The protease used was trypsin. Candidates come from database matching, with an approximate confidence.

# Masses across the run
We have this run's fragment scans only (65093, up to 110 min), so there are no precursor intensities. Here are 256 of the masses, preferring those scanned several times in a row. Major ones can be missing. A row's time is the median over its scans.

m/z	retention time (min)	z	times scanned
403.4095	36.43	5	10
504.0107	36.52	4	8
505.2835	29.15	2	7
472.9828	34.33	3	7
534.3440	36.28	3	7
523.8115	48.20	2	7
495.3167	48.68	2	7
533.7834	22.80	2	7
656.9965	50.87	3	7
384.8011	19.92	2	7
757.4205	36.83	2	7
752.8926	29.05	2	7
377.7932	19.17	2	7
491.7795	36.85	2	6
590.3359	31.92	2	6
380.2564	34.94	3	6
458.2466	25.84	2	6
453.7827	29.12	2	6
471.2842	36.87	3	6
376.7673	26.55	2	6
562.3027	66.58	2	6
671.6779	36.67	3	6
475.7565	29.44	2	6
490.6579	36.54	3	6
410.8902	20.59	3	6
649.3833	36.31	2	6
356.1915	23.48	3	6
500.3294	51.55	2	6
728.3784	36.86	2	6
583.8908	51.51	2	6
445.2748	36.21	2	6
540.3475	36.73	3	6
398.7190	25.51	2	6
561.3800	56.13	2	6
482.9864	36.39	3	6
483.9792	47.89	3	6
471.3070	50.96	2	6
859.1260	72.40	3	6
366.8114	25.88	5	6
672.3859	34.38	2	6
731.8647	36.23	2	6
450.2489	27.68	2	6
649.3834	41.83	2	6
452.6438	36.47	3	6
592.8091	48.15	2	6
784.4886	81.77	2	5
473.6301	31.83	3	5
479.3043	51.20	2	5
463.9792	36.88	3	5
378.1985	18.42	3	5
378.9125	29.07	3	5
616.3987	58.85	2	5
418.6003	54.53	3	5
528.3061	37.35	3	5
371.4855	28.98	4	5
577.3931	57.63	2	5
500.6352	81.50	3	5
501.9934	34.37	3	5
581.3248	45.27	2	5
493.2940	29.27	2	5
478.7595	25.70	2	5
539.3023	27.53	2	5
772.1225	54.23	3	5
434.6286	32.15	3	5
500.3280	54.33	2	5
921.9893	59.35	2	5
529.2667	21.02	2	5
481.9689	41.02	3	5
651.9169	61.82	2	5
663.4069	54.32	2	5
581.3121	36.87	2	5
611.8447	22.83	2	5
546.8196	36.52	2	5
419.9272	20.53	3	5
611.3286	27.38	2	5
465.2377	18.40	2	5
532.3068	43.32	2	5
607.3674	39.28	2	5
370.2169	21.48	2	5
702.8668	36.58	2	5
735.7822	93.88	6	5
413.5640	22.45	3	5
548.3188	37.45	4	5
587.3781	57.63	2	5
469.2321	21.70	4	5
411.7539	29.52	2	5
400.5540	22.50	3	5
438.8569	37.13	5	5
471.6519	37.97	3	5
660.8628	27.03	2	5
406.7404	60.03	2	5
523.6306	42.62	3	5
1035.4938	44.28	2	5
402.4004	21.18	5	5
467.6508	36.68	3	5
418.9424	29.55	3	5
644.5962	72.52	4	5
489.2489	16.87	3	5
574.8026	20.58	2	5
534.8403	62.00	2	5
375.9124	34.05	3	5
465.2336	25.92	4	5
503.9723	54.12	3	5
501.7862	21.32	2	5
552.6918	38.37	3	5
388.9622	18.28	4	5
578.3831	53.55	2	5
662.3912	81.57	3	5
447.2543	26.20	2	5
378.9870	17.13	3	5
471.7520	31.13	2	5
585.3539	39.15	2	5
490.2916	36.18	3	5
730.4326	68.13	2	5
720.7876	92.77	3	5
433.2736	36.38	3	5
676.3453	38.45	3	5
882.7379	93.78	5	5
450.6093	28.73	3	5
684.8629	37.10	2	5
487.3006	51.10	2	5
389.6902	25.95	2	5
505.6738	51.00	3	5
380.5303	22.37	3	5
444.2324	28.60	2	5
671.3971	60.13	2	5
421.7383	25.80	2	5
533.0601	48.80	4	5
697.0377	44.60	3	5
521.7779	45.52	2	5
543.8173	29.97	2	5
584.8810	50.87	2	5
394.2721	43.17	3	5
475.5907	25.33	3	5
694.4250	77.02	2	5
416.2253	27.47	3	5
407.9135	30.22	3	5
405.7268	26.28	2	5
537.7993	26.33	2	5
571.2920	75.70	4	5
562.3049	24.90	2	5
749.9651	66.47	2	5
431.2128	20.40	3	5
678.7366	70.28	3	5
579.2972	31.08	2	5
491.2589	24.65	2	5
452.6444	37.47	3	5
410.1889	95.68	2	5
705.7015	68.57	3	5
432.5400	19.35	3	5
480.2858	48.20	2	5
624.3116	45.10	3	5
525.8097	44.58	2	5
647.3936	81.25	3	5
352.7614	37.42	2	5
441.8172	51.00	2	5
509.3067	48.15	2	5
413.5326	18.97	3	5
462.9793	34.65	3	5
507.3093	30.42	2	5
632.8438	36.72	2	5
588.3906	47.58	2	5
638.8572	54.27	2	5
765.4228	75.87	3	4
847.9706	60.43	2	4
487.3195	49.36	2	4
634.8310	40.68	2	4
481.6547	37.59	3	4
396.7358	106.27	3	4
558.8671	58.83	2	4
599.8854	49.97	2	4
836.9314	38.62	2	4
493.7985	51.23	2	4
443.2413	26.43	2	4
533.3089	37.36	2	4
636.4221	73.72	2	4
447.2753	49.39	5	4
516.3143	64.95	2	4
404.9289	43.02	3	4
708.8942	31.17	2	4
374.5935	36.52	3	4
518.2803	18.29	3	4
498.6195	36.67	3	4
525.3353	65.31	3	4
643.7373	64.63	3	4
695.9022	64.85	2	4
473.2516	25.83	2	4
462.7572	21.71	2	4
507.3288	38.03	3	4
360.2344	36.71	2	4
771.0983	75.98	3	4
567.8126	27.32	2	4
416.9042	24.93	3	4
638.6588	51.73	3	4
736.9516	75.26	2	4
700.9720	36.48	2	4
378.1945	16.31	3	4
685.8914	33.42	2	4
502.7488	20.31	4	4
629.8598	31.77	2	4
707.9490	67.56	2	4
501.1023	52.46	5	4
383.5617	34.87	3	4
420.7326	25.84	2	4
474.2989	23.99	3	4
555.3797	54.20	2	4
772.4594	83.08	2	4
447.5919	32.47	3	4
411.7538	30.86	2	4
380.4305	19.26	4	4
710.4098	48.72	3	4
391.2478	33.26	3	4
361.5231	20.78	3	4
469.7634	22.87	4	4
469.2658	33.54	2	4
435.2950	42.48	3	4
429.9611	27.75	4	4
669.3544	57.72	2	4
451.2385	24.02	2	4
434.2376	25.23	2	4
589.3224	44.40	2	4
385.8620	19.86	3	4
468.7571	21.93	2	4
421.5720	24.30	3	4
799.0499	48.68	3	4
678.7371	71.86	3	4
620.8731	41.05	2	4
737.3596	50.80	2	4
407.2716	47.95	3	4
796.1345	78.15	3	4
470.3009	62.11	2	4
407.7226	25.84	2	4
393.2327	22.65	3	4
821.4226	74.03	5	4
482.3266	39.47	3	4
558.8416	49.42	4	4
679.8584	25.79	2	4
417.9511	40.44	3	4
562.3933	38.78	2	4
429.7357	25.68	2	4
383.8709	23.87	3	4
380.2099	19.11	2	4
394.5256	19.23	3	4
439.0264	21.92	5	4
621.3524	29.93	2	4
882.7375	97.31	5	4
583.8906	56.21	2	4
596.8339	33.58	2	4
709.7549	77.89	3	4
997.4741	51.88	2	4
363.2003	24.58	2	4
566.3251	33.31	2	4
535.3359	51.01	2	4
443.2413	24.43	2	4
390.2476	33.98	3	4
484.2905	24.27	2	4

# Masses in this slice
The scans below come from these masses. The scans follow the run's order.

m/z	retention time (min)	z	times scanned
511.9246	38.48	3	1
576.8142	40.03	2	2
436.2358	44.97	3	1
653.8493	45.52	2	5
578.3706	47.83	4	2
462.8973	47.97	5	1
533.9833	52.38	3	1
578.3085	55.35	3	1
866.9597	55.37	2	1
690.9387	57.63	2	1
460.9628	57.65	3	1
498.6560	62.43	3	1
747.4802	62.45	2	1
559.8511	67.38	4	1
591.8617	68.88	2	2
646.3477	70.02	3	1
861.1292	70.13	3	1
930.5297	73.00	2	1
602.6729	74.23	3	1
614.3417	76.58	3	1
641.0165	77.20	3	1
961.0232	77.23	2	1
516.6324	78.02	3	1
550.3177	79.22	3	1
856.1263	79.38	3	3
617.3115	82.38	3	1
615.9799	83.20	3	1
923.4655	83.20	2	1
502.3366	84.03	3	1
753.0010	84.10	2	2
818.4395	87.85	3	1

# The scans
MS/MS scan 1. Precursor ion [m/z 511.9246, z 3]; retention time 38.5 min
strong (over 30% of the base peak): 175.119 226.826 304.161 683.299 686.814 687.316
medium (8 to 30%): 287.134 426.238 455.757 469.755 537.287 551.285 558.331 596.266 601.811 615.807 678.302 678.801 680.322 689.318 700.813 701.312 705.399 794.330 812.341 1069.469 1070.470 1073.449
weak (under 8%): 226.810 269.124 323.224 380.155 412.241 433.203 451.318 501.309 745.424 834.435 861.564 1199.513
Shortlist:
* (+304.21)-RGGFESYQ(+0.98)ER | 99%
Ion assignments:
175.12: y1
287.13: y2-NH3
304.16: y2
426.24: b5++
433.20: y3
469.76: b6++
501.31: b2-NH3
551.29: b7++
558.33: b3-NH3
596.27: y4
615.81: b8++
680.32: b9++
683.30: y5
705.40: b4-NH3
794.33: y6-H2O
812.34: y6
834.44: b5-NH3
1073.45: y9

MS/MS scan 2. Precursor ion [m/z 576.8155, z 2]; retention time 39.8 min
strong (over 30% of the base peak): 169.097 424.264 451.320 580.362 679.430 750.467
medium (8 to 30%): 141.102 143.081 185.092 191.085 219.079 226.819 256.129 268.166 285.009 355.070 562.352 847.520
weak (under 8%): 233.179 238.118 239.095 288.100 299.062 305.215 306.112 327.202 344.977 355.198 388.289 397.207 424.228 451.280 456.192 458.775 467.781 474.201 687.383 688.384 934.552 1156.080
Shortlist:
* SMSPAVEK(+304.21) | 99%
Ion assignments:
141.10: int. PA-CO
169.10: int. PA
185.09: int. SP
191.09: a2
219.08: b2
238.12: int. SPA-H2O
256.13: int. SPA
268.17: int. PAV
288.10: b3-H2O
305.22: whole tag
306.11: b3
355.20: int. SPAV
397.21: int. PAVE
424.26: y5++
451.32: y1
456.19: b5-H2O
458.78: y6-H2O++
467.78: y6++
474.20: b5
562.35: y2-H2O
580.36: y2
679.43: y3
750.47: y4
847.52: y5
934.55: y6

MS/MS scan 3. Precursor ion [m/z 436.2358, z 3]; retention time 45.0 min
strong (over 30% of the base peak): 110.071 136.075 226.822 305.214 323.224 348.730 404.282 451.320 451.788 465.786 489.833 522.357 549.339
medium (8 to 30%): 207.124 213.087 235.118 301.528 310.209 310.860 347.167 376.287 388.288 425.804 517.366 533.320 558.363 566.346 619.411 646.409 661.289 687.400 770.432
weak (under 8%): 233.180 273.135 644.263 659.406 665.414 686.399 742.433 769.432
Shortlist:
* (+304.21)-VLENAEGDR | 95%
Ion assignments:
305.21: whole tag
347.17: y3
376.29: a1
404.28: b1
517.37: b2
644.26: y6-NH3
646.41: b3
661.29: y6

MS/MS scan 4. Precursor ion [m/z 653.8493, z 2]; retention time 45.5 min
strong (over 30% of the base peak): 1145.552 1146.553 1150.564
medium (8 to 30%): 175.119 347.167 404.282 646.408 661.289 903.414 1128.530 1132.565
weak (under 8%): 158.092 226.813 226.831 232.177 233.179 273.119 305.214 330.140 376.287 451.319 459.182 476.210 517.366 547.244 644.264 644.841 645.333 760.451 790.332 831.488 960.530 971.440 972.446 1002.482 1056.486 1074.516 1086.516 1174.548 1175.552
The same neutral mass as scan 3, at another charge. Recurring here: that scan's b1, b2, b3, y3 and y6.
Shortlist:
* (+304.21)-VLENAEGDR | 99%
Ion assignments:
158.09: y1-NH3
175.12: y1
273.12: y2-NH3
305.21: whole tag
330.14: y3-NH3
347.17: y3
376.29: a1
404.28: b1
459.18: y4-NH3
476.21: y4
517.37: b2
547.24: y5
644.26: y6-NH3
644.84: prec-H2O++
645.33: prec-NH3++
646.41: b3
661.29: y6
760.45: b4
790.33: y7
831.49: b5
903.41: y8
960.53: b6

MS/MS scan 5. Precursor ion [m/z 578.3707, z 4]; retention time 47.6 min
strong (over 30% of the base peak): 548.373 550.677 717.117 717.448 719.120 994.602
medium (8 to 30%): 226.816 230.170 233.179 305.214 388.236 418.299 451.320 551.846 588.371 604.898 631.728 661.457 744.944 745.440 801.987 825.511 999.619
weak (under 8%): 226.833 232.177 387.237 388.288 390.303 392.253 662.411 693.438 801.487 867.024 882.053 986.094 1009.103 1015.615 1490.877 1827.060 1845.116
Shortlist:
* (+304.21)-IHK(+304.21)DK(+304.21)DIPK(+304.21) | 99%
Ion assignments:
305.21: whole tag
390.30: a1
418.30: b1
451.32: y1
548.37: y2
550.68: b6+++
551.85: b4++
588.37: b7+++
604.90: y5++
631.73: y8+++
661.46: y3
662.41: y6++
825.51: b6++
882.05: b7++

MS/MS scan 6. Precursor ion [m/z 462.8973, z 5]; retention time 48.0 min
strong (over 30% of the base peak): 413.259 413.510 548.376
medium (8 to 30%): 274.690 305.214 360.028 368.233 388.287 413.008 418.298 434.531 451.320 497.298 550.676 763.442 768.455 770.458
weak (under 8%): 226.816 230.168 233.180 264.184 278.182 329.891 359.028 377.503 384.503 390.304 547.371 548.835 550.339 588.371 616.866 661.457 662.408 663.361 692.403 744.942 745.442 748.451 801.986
The same neutral mass as scan 5, in a different charge state and at about the same time. Shared peaks include scan 5's b1, b6+++, b7+++, y1, y2, y3 and y6++.
Shortlist:
* (+304.21)-IHK(+304.21)DK(+304.21)DIPK(+304.21) | 98%
Ion assignments:
274.69: y2++
278.18: b2++
305.21: whole tag
329.89: b3+++
368.23: b4+++
390.30: a1
418.30: b1
451.32: y1
548.38: y2
550.68: b6+++
588.37: b7+++
661.46: y3
662.41: y6++
663.36: int. DK(+304.21)D

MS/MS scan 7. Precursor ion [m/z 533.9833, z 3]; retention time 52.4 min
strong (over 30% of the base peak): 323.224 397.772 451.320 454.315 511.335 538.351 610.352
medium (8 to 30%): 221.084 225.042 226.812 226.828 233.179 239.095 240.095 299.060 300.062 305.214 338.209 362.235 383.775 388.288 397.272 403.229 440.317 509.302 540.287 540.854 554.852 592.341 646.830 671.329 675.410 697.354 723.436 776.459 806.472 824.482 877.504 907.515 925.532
Shortlist:
* (+304.21)-GFTITTHSK(+304.21) | 99%
Ion assignments:
305.21: whole tag
338.21: y3++
362.24: b1
451.32: y1
509.30: b2
538.35: y2
592.34: b3-H2O
610.35: b3
675.41: y3
723.44: b4
776.46: y4
806.47: b5-H2O
824.48: b5
877.50: y5
907.52: b6-H2O
925.53: b6

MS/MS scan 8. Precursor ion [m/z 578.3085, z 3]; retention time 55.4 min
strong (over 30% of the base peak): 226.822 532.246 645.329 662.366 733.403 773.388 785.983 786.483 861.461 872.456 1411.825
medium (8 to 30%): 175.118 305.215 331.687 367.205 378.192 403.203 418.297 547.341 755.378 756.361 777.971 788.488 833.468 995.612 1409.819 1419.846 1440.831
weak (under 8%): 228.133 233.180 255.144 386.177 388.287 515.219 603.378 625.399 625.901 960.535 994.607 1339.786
Shortlist:
* (+304.21)-LEDAQVQLENNR | 99%
Ion assignments:
175.12: y1
228.13: int. QV
305.22: whole tag
378.19: y6-H2O++
386.18: y3-NH3
403.20: y3
418.30: b1
515.22: y4-NH3
532.25: y4
547.34: b2
645.33: y5
662.37: b3
733.40: b4
755.38: y6-H2O
756.36: y6-NH3
773.39: y6
833.47: a5
861.46: b5
872.46: y7
960.54: b6

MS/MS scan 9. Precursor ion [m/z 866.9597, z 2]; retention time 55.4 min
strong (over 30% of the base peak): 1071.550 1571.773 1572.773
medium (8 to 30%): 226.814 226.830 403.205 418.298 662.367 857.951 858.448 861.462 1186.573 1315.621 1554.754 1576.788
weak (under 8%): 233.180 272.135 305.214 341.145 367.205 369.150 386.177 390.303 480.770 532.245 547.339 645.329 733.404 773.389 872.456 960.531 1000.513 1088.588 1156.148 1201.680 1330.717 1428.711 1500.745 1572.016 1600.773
Same neutral mass as scan 8, at another charge and at about the same time. Recurring here: that scan's b4, b5, b6, y3, y4, y5, y6 and y7.
Shortlist:
* (+304.21)-LEDAQVQLENNR | 99%
Ion assignments:
272.14: y2-NH3
305.21: whole tag
386.18: y3-NH3
390.30: a1
403.21: y3
418.30: b1
532.25: y4
547.34: b2
645.33: y5
662.37: b3
733.40: b4
773.39: y6
857.95: prec-H2O++
858.45: prec-NH3++
861.46: b5
872.46: y7
960.53: b6
1000.51: y8
1071.55: y9
1088.59: b7
1186.57: y10
1201.68: b8
1315.62: y11
1330.72: b9

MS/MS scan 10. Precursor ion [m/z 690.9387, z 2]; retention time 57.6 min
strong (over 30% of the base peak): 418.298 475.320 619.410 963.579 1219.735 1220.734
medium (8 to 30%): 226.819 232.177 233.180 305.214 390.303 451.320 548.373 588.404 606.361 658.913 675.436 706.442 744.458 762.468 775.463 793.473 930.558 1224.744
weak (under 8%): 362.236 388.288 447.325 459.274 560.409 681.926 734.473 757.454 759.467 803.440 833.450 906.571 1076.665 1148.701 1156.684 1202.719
Shortlist:
* (+304.21)-IGLSSPAK(+304.21) | 99%
Ion assignments:
305.21: whole tag
390.30: a1
418.30: b1
447.33: a2
451.32: y1
475.32: b2
560.41: a3
588.40: b3
619.41: y3
675.44: b4
706.44: y4
734.47: a5
744.46: b5-H2O
762.47: b5
775.46: y5-H2O
793.47: y5
930.56: b7
963.58: y7

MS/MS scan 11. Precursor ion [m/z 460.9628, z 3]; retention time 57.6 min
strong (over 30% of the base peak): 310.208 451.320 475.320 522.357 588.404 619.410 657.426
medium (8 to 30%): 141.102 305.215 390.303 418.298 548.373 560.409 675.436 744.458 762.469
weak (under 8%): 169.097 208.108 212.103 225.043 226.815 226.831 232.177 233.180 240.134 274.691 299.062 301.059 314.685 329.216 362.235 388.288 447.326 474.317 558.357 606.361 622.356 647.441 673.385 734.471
Same neutral mass as scan 10, in a different charge state and at about the same time. Shared peaks include scan 10's b1, b2, b3, b4, b5, y1 and y3.
Shortlist:
* (+304.21)-IGLSSPAK(+304.21) | 99%
Ion assignments:
141.10: int. PA-CO
169.10: int. PA
305.22: whole tag
310.21: y3++
390.30: a1
418.30: b1
447.33: a2
451.32: y1
475.32: b2
522.36: y2
560.41: a3
588.40: b3
619.41: y3
647.44: a4
657.43: b4-H2O
675.44: b4
734.47: a5
744.46: b5-H2O
762.47: b5

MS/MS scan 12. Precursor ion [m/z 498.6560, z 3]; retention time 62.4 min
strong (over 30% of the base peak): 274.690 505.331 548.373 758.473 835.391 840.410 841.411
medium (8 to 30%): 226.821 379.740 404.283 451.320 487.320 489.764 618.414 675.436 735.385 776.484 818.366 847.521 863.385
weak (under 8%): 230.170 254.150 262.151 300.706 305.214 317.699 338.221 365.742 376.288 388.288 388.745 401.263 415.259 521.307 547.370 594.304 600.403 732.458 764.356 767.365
Shortlist:
* (+304.21)-VTIGTAVPK(+304.21) | 99%
Ion assignments:
274.69: y2++
305.21: whole tag
376.29: a1
401.26: y5-H2O++
404.28: b1
451.32: y1
487.32: b2-H2O
505.33: b2
548.37: y2
600.40: b3-H2O
618.41: b3
675.44: b4
758.47: b5-H2O
776.48: b5
847.52: b6

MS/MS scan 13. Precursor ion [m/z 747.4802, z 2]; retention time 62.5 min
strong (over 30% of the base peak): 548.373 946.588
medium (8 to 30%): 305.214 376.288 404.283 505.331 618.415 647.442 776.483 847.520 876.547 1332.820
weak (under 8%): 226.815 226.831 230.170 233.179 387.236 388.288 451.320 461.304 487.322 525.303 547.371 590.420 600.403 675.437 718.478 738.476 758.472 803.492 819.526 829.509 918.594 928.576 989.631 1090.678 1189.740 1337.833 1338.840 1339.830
The same neutral mass as scan 12, at another charge and at about the same time. Recurring here: scan 12's b1, b2, b3, b4, b5, b6, y1 and y2.
Shortlist:
* (+304.21)-VTIGTAVPK(+304.21) | 99%
Ion assignments:
305.21: whole tag
376.29: a1
404.28: b1
451.32: y1
487.32: b2-H2O
505.33: b2
548.37: y2
590.42: a3
600.40: b3-H2O
618.42: b3
647.44: y3
675.44: b4
718.48: y4
738.48: prec-H2O++
758.47: b5-H2O
776.48: b5
819.53: y5
829.51: b6-H2O
847.52: b6
876.55: y6
918.59: a7
928.58: b7-H2O
946.59: b7
989.63: y7
1090.68: y8

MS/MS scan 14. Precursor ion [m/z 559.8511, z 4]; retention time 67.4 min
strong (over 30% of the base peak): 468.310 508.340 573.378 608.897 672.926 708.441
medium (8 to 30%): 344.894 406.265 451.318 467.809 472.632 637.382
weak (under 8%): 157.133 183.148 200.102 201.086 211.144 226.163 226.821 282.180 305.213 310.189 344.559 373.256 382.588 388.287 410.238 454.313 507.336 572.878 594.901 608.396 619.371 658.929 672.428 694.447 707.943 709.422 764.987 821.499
Shortlist:
* (+304.21)-TPK(+304.21)PIAQALAEGK(+304.21) | 99%
Ion assignments:
183.15: int. PI-CO
200.10: int. AQ
201.09: int. AE
211.14: int. PI
226.16: y1++
282.18: int. PIA
305.21: whole tag
310.19: y3-H2O++
406.27: b1
410.24: int. PIAQ
451.32: y1
468.31: b3++
508.34: y2
573.38: b5++
608.90: b6++
619.37: y3-H2O
637.38: y3
672.93: b7++
708.44: b8++
764.99: b9++
821.50: y5

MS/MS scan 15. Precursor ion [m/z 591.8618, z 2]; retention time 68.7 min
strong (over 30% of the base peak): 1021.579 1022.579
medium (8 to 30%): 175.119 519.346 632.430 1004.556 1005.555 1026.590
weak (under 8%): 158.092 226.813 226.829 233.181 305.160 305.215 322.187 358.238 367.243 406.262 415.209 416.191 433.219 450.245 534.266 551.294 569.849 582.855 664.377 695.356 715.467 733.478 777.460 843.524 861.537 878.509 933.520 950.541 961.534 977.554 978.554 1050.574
Shortlist:
* (+304.21)-TLLTQFR | 99%
Ion assignments:
158.09: y1-NH3
175.12: y1
305.16: y2-NH3
305.22: whole tag
322.19: y2
406.26: b1
433.22: y3-NH3
450.25: y3
519.35: b2
534.27: y4-NH3
551.29: y4
582.86: prec-H2O++
632.43: b3
664.38: y5
715.47: b4-H2O
733.48: b4
777.46: y6
843.52: b5-H2O
861.54: b5

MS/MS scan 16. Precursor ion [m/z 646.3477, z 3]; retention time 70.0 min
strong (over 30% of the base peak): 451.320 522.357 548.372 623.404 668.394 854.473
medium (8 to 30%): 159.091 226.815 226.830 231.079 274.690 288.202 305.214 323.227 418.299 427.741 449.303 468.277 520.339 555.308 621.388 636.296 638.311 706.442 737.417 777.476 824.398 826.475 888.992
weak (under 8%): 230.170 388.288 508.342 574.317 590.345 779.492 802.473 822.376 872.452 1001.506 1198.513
Shortlist:
* (+304.21)-YSLWM(+15.99)TESAPK(+304.21) | 99%
Ion assignments:
159.09: immonium W
274.69: y2++
305.21: whole tag
451.32: y1
468.28: b1
548.37: y2
555.31: b2
668.39: b3
706.44: y4
826.48: a4
854.47: b4
1001.51: b5

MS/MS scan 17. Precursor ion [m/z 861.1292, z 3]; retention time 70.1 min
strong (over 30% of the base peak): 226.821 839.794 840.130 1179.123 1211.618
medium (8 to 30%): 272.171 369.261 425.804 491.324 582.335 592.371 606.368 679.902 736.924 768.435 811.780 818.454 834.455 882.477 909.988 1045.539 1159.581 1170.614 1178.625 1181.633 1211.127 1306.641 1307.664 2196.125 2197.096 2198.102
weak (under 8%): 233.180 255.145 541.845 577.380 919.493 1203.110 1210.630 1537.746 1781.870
Shortlist:
* (+304.21)-K(+304.21)LMTEFNYNSVM(+15.99)QVPR | 99%
Ion assignments:
255.15: y2-NH3
272.17: y2
369.26: b1++
425.80: b2++
491.32: b3++
541.85: b4++
582.34: y5-CH4SO
606.37: b5++
679.90: b6++
736.92: b7++
768.44: y7-CH4SO
818.45: b8++
839.79: prec-CH4SO+++
840.13: prec-CH4SO+++ iso1
882.48: y8-CH4SO
909.99: b10-H2O++
1045.54: y9-CH4SO
1159.58: y10-CH4SO

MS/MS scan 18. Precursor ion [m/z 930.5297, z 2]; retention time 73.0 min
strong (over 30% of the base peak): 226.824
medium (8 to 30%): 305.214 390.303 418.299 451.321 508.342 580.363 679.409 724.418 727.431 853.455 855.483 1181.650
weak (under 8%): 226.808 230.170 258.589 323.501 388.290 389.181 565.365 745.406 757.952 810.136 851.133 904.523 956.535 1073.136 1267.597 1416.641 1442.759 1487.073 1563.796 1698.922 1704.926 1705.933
Shortlist:
* (+304.21)-IFNPQTQFEK(+304.21) | 99%
Ion assignments:
305.21: whole tag
390.30: a1
418.30: b1
451.32: y1
565.37: b2
580.36: y2
679.41: b3
727.43: y3
855.48: y4
904.52: b5
956.54: y5
1181.65: y7
1442.76: y9

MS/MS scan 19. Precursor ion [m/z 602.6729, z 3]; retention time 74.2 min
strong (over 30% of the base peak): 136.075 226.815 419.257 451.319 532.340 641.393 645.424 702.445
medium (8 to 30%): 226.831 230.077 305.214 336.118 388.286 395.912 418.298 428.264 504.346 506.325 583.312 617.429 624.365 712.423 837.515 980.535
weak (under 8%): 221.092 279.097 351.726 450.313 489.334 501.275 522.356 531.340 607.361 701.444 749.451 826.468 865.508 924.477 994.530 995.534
Shortlist: no confident match

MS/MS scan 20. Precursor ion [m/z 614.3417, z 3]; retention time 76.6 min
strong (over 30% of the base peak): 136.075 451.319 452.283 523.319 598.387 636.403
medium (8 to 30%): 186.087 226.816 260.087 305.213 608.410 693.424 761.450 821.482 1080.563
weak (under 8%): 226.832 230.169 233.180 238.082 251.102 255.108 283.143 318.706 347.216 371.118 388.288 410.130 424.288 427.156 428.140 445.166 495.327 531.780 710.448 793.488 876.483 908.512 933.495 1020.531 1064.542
Shortlist:
* (+304.21)-FAIGQSGDYFK(+304.21) | 99%
Ion assignments:
136.08: immonium Y
186.09: int. GQ
260.09: int. SGD
305.21: whole tag
424.29: a1
451.32: y1
452.28: b1
495.33: a2
523.32: b2
598.39: y2
608.41: a3
636.40: b3
693.42: b4
761.45: y3
793.49: a5
821.48: b5
876.48: y4
908.51: b6
933.50: y5
1020.53: y6
1080.56: b8

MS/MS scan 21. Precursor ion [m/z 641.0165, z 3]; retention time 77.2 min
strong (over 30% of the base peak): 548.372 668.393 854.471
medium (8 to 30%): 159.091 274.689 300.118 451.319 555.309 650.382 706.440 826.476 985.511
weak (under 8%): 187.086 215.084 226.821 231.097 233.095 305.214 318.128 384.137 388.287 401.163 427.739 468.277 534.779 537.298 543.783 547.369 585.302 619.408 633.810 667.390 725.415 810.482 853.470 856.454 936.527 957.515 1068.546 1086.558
Relative to scan 16, the neutral mass is about 15.99 Da lighter. The peaks in common include scan 16's b1, b2, b3, b4, y1, y2, y2++ and y4. Moved by the same mass: scan 16's b5 to 985.51.
Shortlist:
* (+304.21)-YSLWMTESAPK(+304.21) | 99%
Ion assignments:
159.09: immonium W
215.08: int. MT-H2O
231.10: int. TE
233.10: int. MT
274.69: y2++
305.21: whole tag
318.13: int. WM
451.32: y1
468.28: b1
537.30: b2-H2O
548.37: y2
555.31: b2
619.41: y3
650.38: b3-H2O
668.39: b3
706.44: y4
826.48: a4
854.47: b4
936.53: y6
957.52: a5
985.51: b5
1068.55: b6-H2O
1086.56: b6

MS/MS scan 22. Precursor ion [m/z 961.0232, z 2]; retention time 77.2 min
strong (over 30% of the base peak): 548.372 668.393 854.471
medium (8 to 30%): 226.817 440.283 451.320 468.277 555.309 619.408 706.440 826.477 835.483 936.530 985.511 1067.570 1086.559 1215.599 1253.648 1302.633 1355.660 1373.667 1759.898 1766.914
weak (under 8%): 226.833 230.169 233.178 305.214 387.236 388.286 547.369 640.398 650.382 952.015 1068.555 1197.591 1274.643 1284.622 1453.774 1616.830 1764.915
Same neutral mass as scan 21, in a different charge state and at about the same time. The peaks in common include that scan's b4, b5, b6, y1, y2, y3, y4 and y6.
Shortlist:
* (+304.21)-YSLWMTESAPK(+304.21) | 99%
Ion assignments:
305.21: whole tag
440.28: a1
451.32: y1
468.28: b1
548.37: y2
555.31: b2
619.41: y3
640.40: a3
650.38: b3-H2O
668.39: b3
706.44: y4
826.48: a4
835.48: y5
854.47: b4
936.53: y6
952.02: prec-H2O++
985.51: b5
1067.57: y7
1068.56: b6-H2O
1086.56: b6
1197.59: b7-H2O
1215.60: b7
1253.65: y8
1274.64: a8
1284.62: b8-H2O
1302.63: b8
1355.66: b9-H2O
1373.67: b9
1453.77: y10

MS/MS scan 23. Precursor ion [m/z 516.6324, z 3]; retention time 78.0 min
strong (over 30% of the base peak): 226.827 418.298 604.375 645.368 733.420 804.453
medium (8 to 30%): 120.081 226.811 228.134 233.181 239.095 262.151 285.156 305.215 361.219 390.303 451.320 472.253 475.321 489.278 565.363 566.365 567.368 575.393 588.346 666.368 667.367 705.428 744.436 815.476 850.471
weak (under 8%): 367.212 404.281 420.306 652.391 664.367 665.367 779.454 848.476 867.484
Shortlist:
* (+304.21)-LWEAVGVQVSR | 99%
Ion assignments:
228.13: int. VQ
262.15: y2
285.16: int. GVQ
305.22: whole tag
361.22: y3
390.30: a1
418.30: b1
472.25: y4-NH3
489.28: y4
588.35: y5
604.38: b2
645.37: y6
705.43: a3
733.42: b3
744.44: y7
804.45: b4
815.48: y8

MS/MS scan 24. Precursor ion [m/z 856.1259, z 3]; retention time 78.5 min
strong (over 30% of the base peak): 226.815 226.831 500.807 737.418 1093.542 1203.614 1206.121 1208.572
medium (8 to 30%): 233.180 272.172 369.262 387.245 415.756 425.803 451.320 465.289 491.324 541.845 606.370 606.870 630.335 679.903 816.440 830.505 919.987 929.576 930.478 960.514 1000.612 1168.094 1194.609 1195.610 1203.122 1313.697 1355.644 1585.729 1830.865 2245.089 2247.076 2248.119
Against scan 17, the neutral mass is about 15.01 Da lighter. Shared peaks include that scan's b1++, b2++, b3++, b4++, b5++, b6++ and y2.
Shortlist:
* (+304.21)-K(+304.21)LMTEFN(+0.98)YNSVMQVPR | 99%
Ion assignments:
272.17: y2
369.26: b1++
425.80: b2++
491.32: b3++
541.85: b4++
606.37: b5++
606.87: b5++ iso1
630.34: y5
679.90: b6++
737.42: b7++
816.44: y7
930.48: y8
960.51: b11-NH3++
1093.54: y9
1208.57: y10
1355.64: y11
1585.73: y13

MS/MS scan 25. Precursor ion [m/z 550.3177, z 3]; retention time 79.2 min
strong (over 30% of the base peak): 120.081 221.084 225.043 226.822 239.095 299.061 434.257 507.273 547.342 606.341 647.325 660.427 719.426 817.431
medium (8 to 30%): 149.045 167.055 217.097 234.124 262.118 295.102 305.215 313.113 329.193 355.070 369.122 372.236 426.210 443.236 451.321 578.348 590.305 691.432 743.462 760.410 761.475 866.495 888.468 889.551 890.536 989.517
Shortlist:
* (+304.21)-ELLTAGLGFNGPR | 99%
Ion assignments:
120.08: immonium F
305.22: whole tag
329.19: y3
426.21: y4-NH3
434.26: b1
443.24: y4
547.34: b2
590.31: y5
647.33: y6
660.43: b3
743.46: b4-H2O
760.41: y7
761.48: b4
817.43: y8
888.47: y9
989.52: y10

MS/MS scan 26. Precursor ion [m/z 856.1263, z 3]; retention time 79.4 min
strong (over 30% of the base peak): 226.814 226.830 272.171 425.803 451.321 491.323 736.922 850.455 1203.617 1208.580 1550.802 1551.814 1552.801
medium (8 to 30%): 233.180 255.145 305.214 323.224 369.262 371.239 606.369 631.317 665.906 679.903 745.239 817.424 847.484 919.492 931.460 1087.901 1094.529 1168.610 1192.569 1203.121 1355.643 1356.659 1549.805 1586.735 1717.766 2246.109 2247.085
The same precursor as scan 24. A modification may sit on another residue here, which would move the fragments between the two sites. Shared peaks include scan 24's b1++, b2++, b3++, b5++, b6++, y2, y10 and y11.
Shortlist:
* (+304.21)-K(+304.21)LMTEFNYNSVMQ(+0.98)VPR | 95%
Ion assignments:
255.15: y2-NH3
272.17: y2
305.21: whole tag
369.26: b1++
371.24: y3
425.80: b2++
491.32: b3++
606.37: b5++
631.32: y5
679.90: b6++
736.92: b7++
817.42: y7
850.46: prec-NH3+++
931.46: y8
1094.53: y9
1208.58: y10
1355.64: y11

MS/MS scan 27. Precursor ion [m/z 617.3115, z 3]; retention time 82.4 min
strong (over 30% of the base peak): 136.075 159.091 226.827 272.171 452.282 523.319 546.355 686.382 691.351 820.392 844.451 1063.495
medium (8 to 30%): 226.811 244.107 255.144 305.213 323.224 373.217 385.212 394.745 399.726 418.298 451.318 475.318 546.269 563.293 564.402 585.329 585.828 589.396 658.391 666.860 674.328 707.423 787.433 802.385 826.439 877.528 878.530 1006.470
Shortlist:
* (+304.21)-FAYTGWEQW(+3.99)TPR | 90%
Ion assignments:
136.08: immonium Y
159.09: immonium W
244.11: int. GW
255.14: y2-NH3
272.17: y2
305.21: whole tag
373.22: y3
452.28: b1
523.32: b2
546.27: y4-NH3
563.29: y4
658.39: a3
674.33: y5-NH3
686.38: b3
691.35: y5
787.43: b4
802.39: y6-H2O
820.39: y6
826.44: b5-H2O
844.45: b5
1006.47: y7
1063.50: y8

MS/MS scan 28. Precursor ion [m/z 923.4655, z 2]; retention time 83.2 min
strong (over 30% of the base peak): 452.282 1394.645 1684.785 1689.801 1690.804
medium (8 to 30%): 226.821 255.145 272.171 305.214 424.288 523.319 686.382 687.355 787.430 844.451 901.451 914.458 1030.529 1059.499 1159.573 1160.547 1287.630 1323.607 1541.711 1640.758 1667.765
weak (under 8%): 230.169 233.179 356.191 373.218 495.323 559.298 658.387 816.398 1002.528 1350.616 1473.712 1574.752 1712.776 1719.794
Relative to scan 27, this peptide measures about 4.00 Da lighter. Recurring here: scan 27's b1, b2, b3, b4, b5, y2 and y3. Moved by the same mass: scan 27's y4 to 559.30, y5 to 687.36, y6 to 816.40, y8 to 1059.50.
Shortlist:
* (+304.21)-FAYTGWEQWTPR | 99%
Ion assignments:
255.15: y2-NH3
272.17: y2
305.21: whole tag
356.19: y3-NH3
373.22: y3
424.29: a1
452.28: b1
495.32: a2
523.32: b2
559.30: y4
658.39: a3
686.38: b3
687.36: y5
787.43: b4
816.40: y6
844.45: b5
914.46: prec-H2O++
1030.53: b6
1059.50: y8
1159.57: b7
1160.55: y9
1287.63: b8
1323.61: y10
1394.65: y11
1473.71: b9
1574.75: b10

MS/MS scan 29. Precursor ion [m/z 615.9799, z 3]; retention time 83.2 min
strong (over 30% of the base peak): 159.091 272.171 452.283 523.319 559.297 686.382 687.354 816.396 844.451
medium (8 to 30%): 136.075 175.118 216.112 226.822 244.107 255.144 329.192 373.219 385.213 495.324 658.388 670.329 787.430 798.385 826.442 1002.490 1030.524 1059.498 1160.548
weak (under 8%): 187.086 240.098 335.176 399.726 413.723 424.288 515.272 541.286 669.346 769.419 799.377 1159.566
Same neutral mass as scan 28, at another charge and at about the same time. The peaks in common include scan 28's b7, y2, y3, y4, y5, y6, y8 and y9.
Shortlist:
* (+304.21)-FAYTGWEQWTPR | 99%
Ion assignments:
136.08: immonium Y
159.09: immonium W
175.12: y1
216.11: int. GW-CO
244.11: int. GW
255.14: y2-NH3
272.17: y2
335.18: y5-H2O++
373.22: y3
424.29: a1
452.28: b1
495.32: a2
523.32: b2
541.29: y4-H2O
559.30: y4
658.39: a3
669.35: y5-H2O
670.33: y5-NH3
686.38: b3
687.35: y5
769.42: b4-H2O
787.43: b4
798.39: y6-H2O
799.38: y6-NH3
816.40: y6
826.44: b5-H2O
844.45: b5
1030.52: b6
1059.50: y8
1159.57: b7
1160.55: y9

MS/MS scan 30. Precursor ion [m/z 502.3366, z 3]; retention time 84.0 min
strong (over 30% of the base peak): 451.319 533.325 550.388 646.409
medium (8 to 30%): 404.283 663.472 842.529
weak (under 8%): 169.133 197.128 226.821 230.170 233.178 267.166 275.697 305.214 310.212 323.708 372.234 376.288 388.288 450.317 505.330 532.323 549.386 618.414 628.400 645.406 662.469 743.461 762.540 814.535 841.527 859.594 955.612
Shortlist:
* (+304.21)-VELPVLVK(+304.21) | 99%
Ion assignments:
169.13: int. PV-CO
197.13: int. PV
275.70: y2++
305.21: whole tag
310.21: int. LPV
376.29: a1
404.28: b1
451.32: y1
505.33: a2
533.33: b2
550.39: y2
618.41: a3
628.40: b3-H2O
646.41: b3
663.47: y3
743.46: b4
762.54: y4
814.54: a5
842.53: b5
859.59: y5
955.61: b6

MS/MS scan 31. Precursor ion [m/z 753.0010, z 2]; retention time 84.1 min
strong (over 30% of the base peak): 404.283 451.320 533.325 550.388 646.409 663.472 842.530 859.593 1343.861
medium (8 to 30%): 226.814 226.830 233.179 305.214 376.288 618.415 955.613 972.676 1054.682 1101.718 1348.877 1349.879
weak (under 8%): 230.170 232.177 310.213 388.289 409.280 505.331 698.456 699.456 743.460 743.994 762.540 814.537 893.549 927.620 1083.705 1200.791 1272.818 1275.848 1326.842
The same neutral mass as scan 30, at another charge and at about the same time. The peaks in common include that scan's b4, b5, b6, y1, y2, y3, y4 and y5.
Shortlist:
* (+304.21)-VELPVLVK(+304.21) | 99%
Ion assignments:
305.21: whole tag
310.21: int. LPV
376.29: a1
404.28: b1
409.28: int. PVLV
451.32: y1
505.33: a2
533.33: b2
550.39: y2
618.42: a3
646.41: b3
663.47: y3
743.46: b4
743.99: prec-H2O++
762.54: y4
814.54: a5
842.53: b5
859.59: y5
927.62: a6
955.61: b6
972.68: y6
1054.68: b7
1083.71: y7-H2O
1101.72: y7

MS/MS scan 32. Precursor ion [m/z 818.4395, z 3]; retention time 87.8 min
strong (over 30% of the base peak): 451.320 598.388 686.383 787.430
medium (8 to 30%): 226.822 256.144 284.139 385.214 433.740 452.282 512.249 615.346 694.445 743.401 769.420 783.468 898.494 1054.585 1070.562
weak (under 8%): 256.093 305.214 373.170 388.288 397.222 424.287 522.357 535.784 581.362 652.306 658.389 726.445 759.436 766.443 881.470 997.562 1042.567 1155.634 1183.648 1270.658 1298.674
Shortlist:
* (+304.21)-FYATPWLDTGVDGQFK(+304.21) | 99%
Ion assignments:
256.14: int. PW-CO
284.14: int. PW
305.21: whole tag
373.17: int. DTGV
397.22: int. PWL
424.29: a1
451.32: y1
452.28: b1
512.25: int. PWLD
581.36: y2-NH3
598.39: y2
615.35: b2
658.39: a3
686.38: b3
726.45: y3
759.44: a4
766.44: y4-NH3
769.42: b4-H2O
783.47: y4
787.43: b4
881.47: y5-NH3
898.49: y5
997.56: y6
1042.57: a6
1054.59: y7
1070.56: b6
1155.63: y8
1183.65: b7
1270.66: y9
1298.67: b8

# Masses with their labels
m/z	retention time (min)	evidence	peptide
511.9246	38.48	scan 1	(+304.21)-RGGFESYQ(+0.98)ER
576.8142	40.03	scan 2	SMSPAVEK(+304.21)
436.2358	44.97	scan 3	(+304.21)-VLENAEGDR
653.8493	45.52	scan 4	(+304.21)-VLENAEGDR
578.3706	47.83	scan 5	(+304.21)-IHK(+304.21)DK(+304.21)DIPK(+304.21)
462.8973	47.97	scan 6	(+304.21)-IHK(+304.21)DK(+304.21)DIPK(+304.21)
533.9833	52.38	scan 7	(+304.21)-GFTITTHSK(+304.21)
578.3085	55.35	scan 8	(+304.21)-LEDAQVQLENNR
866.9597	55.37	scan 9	(+304.21)-LEDAQVQLENNR
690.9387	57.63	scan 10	(+304.21)-IGLSSPAK(+304.21)
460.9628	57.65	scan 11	(+304.21)-IGLSSPAK(+304.21)
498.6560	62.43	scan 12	(+304.21)-VTIGTAVPK(+304.21)
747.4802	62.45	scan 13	(+304.21)-VTIGTAVPK(+304.21)
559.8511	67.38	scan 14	(+304.21)-TPK(+304.21)PIAQALAEGK(+304.21)
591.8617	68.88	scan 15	(+304.21)-TLLTQFR
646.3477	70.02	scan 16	(+304.21)-YSLWM(+15.99)TESAPK(+304.21)
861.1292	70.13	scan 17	(+304.21)-K(+304.21)LMTEFNYNSVM(+15.99)QVPR
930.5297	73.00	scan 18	(+304.21)-IFNPQTQFEK(+304.21)
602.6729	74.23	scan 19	unassigned
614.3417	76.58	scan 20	(+304.21)-FAIGQSGDYFK(+304.21)
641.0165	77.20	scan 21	(+304.21)-YSLWMTESAPK(+304.21)
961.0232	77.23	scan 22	(+304.21)-YSLWMTESAPK(+304.21)
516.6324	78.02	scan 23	(+304.21)-LWEAVGVQVSR
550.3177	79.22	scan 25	(+304.21)-ELLTAGLGFNGPR
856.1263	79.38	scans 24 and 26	(+304.21)-K(+304.21)LMTEFN(+0.98)YNSVMQVPR
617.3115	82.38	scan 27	(+304.21)-FAYTGWEQW(+3.99)TPR
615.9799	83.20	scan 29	(+304.21)-FAYTGWEQWTPR
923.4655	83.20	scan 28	(+304.21)-FAYTGWEQWTPR
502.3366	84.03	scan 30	(+304.21)-VELPVLVK(+304.21)
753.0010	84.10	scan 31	(+304.21)-VELPVLVK(+304.21)
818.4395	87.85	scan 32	(+304.21)-FYATPWLDTGVDGQFK(+304.21)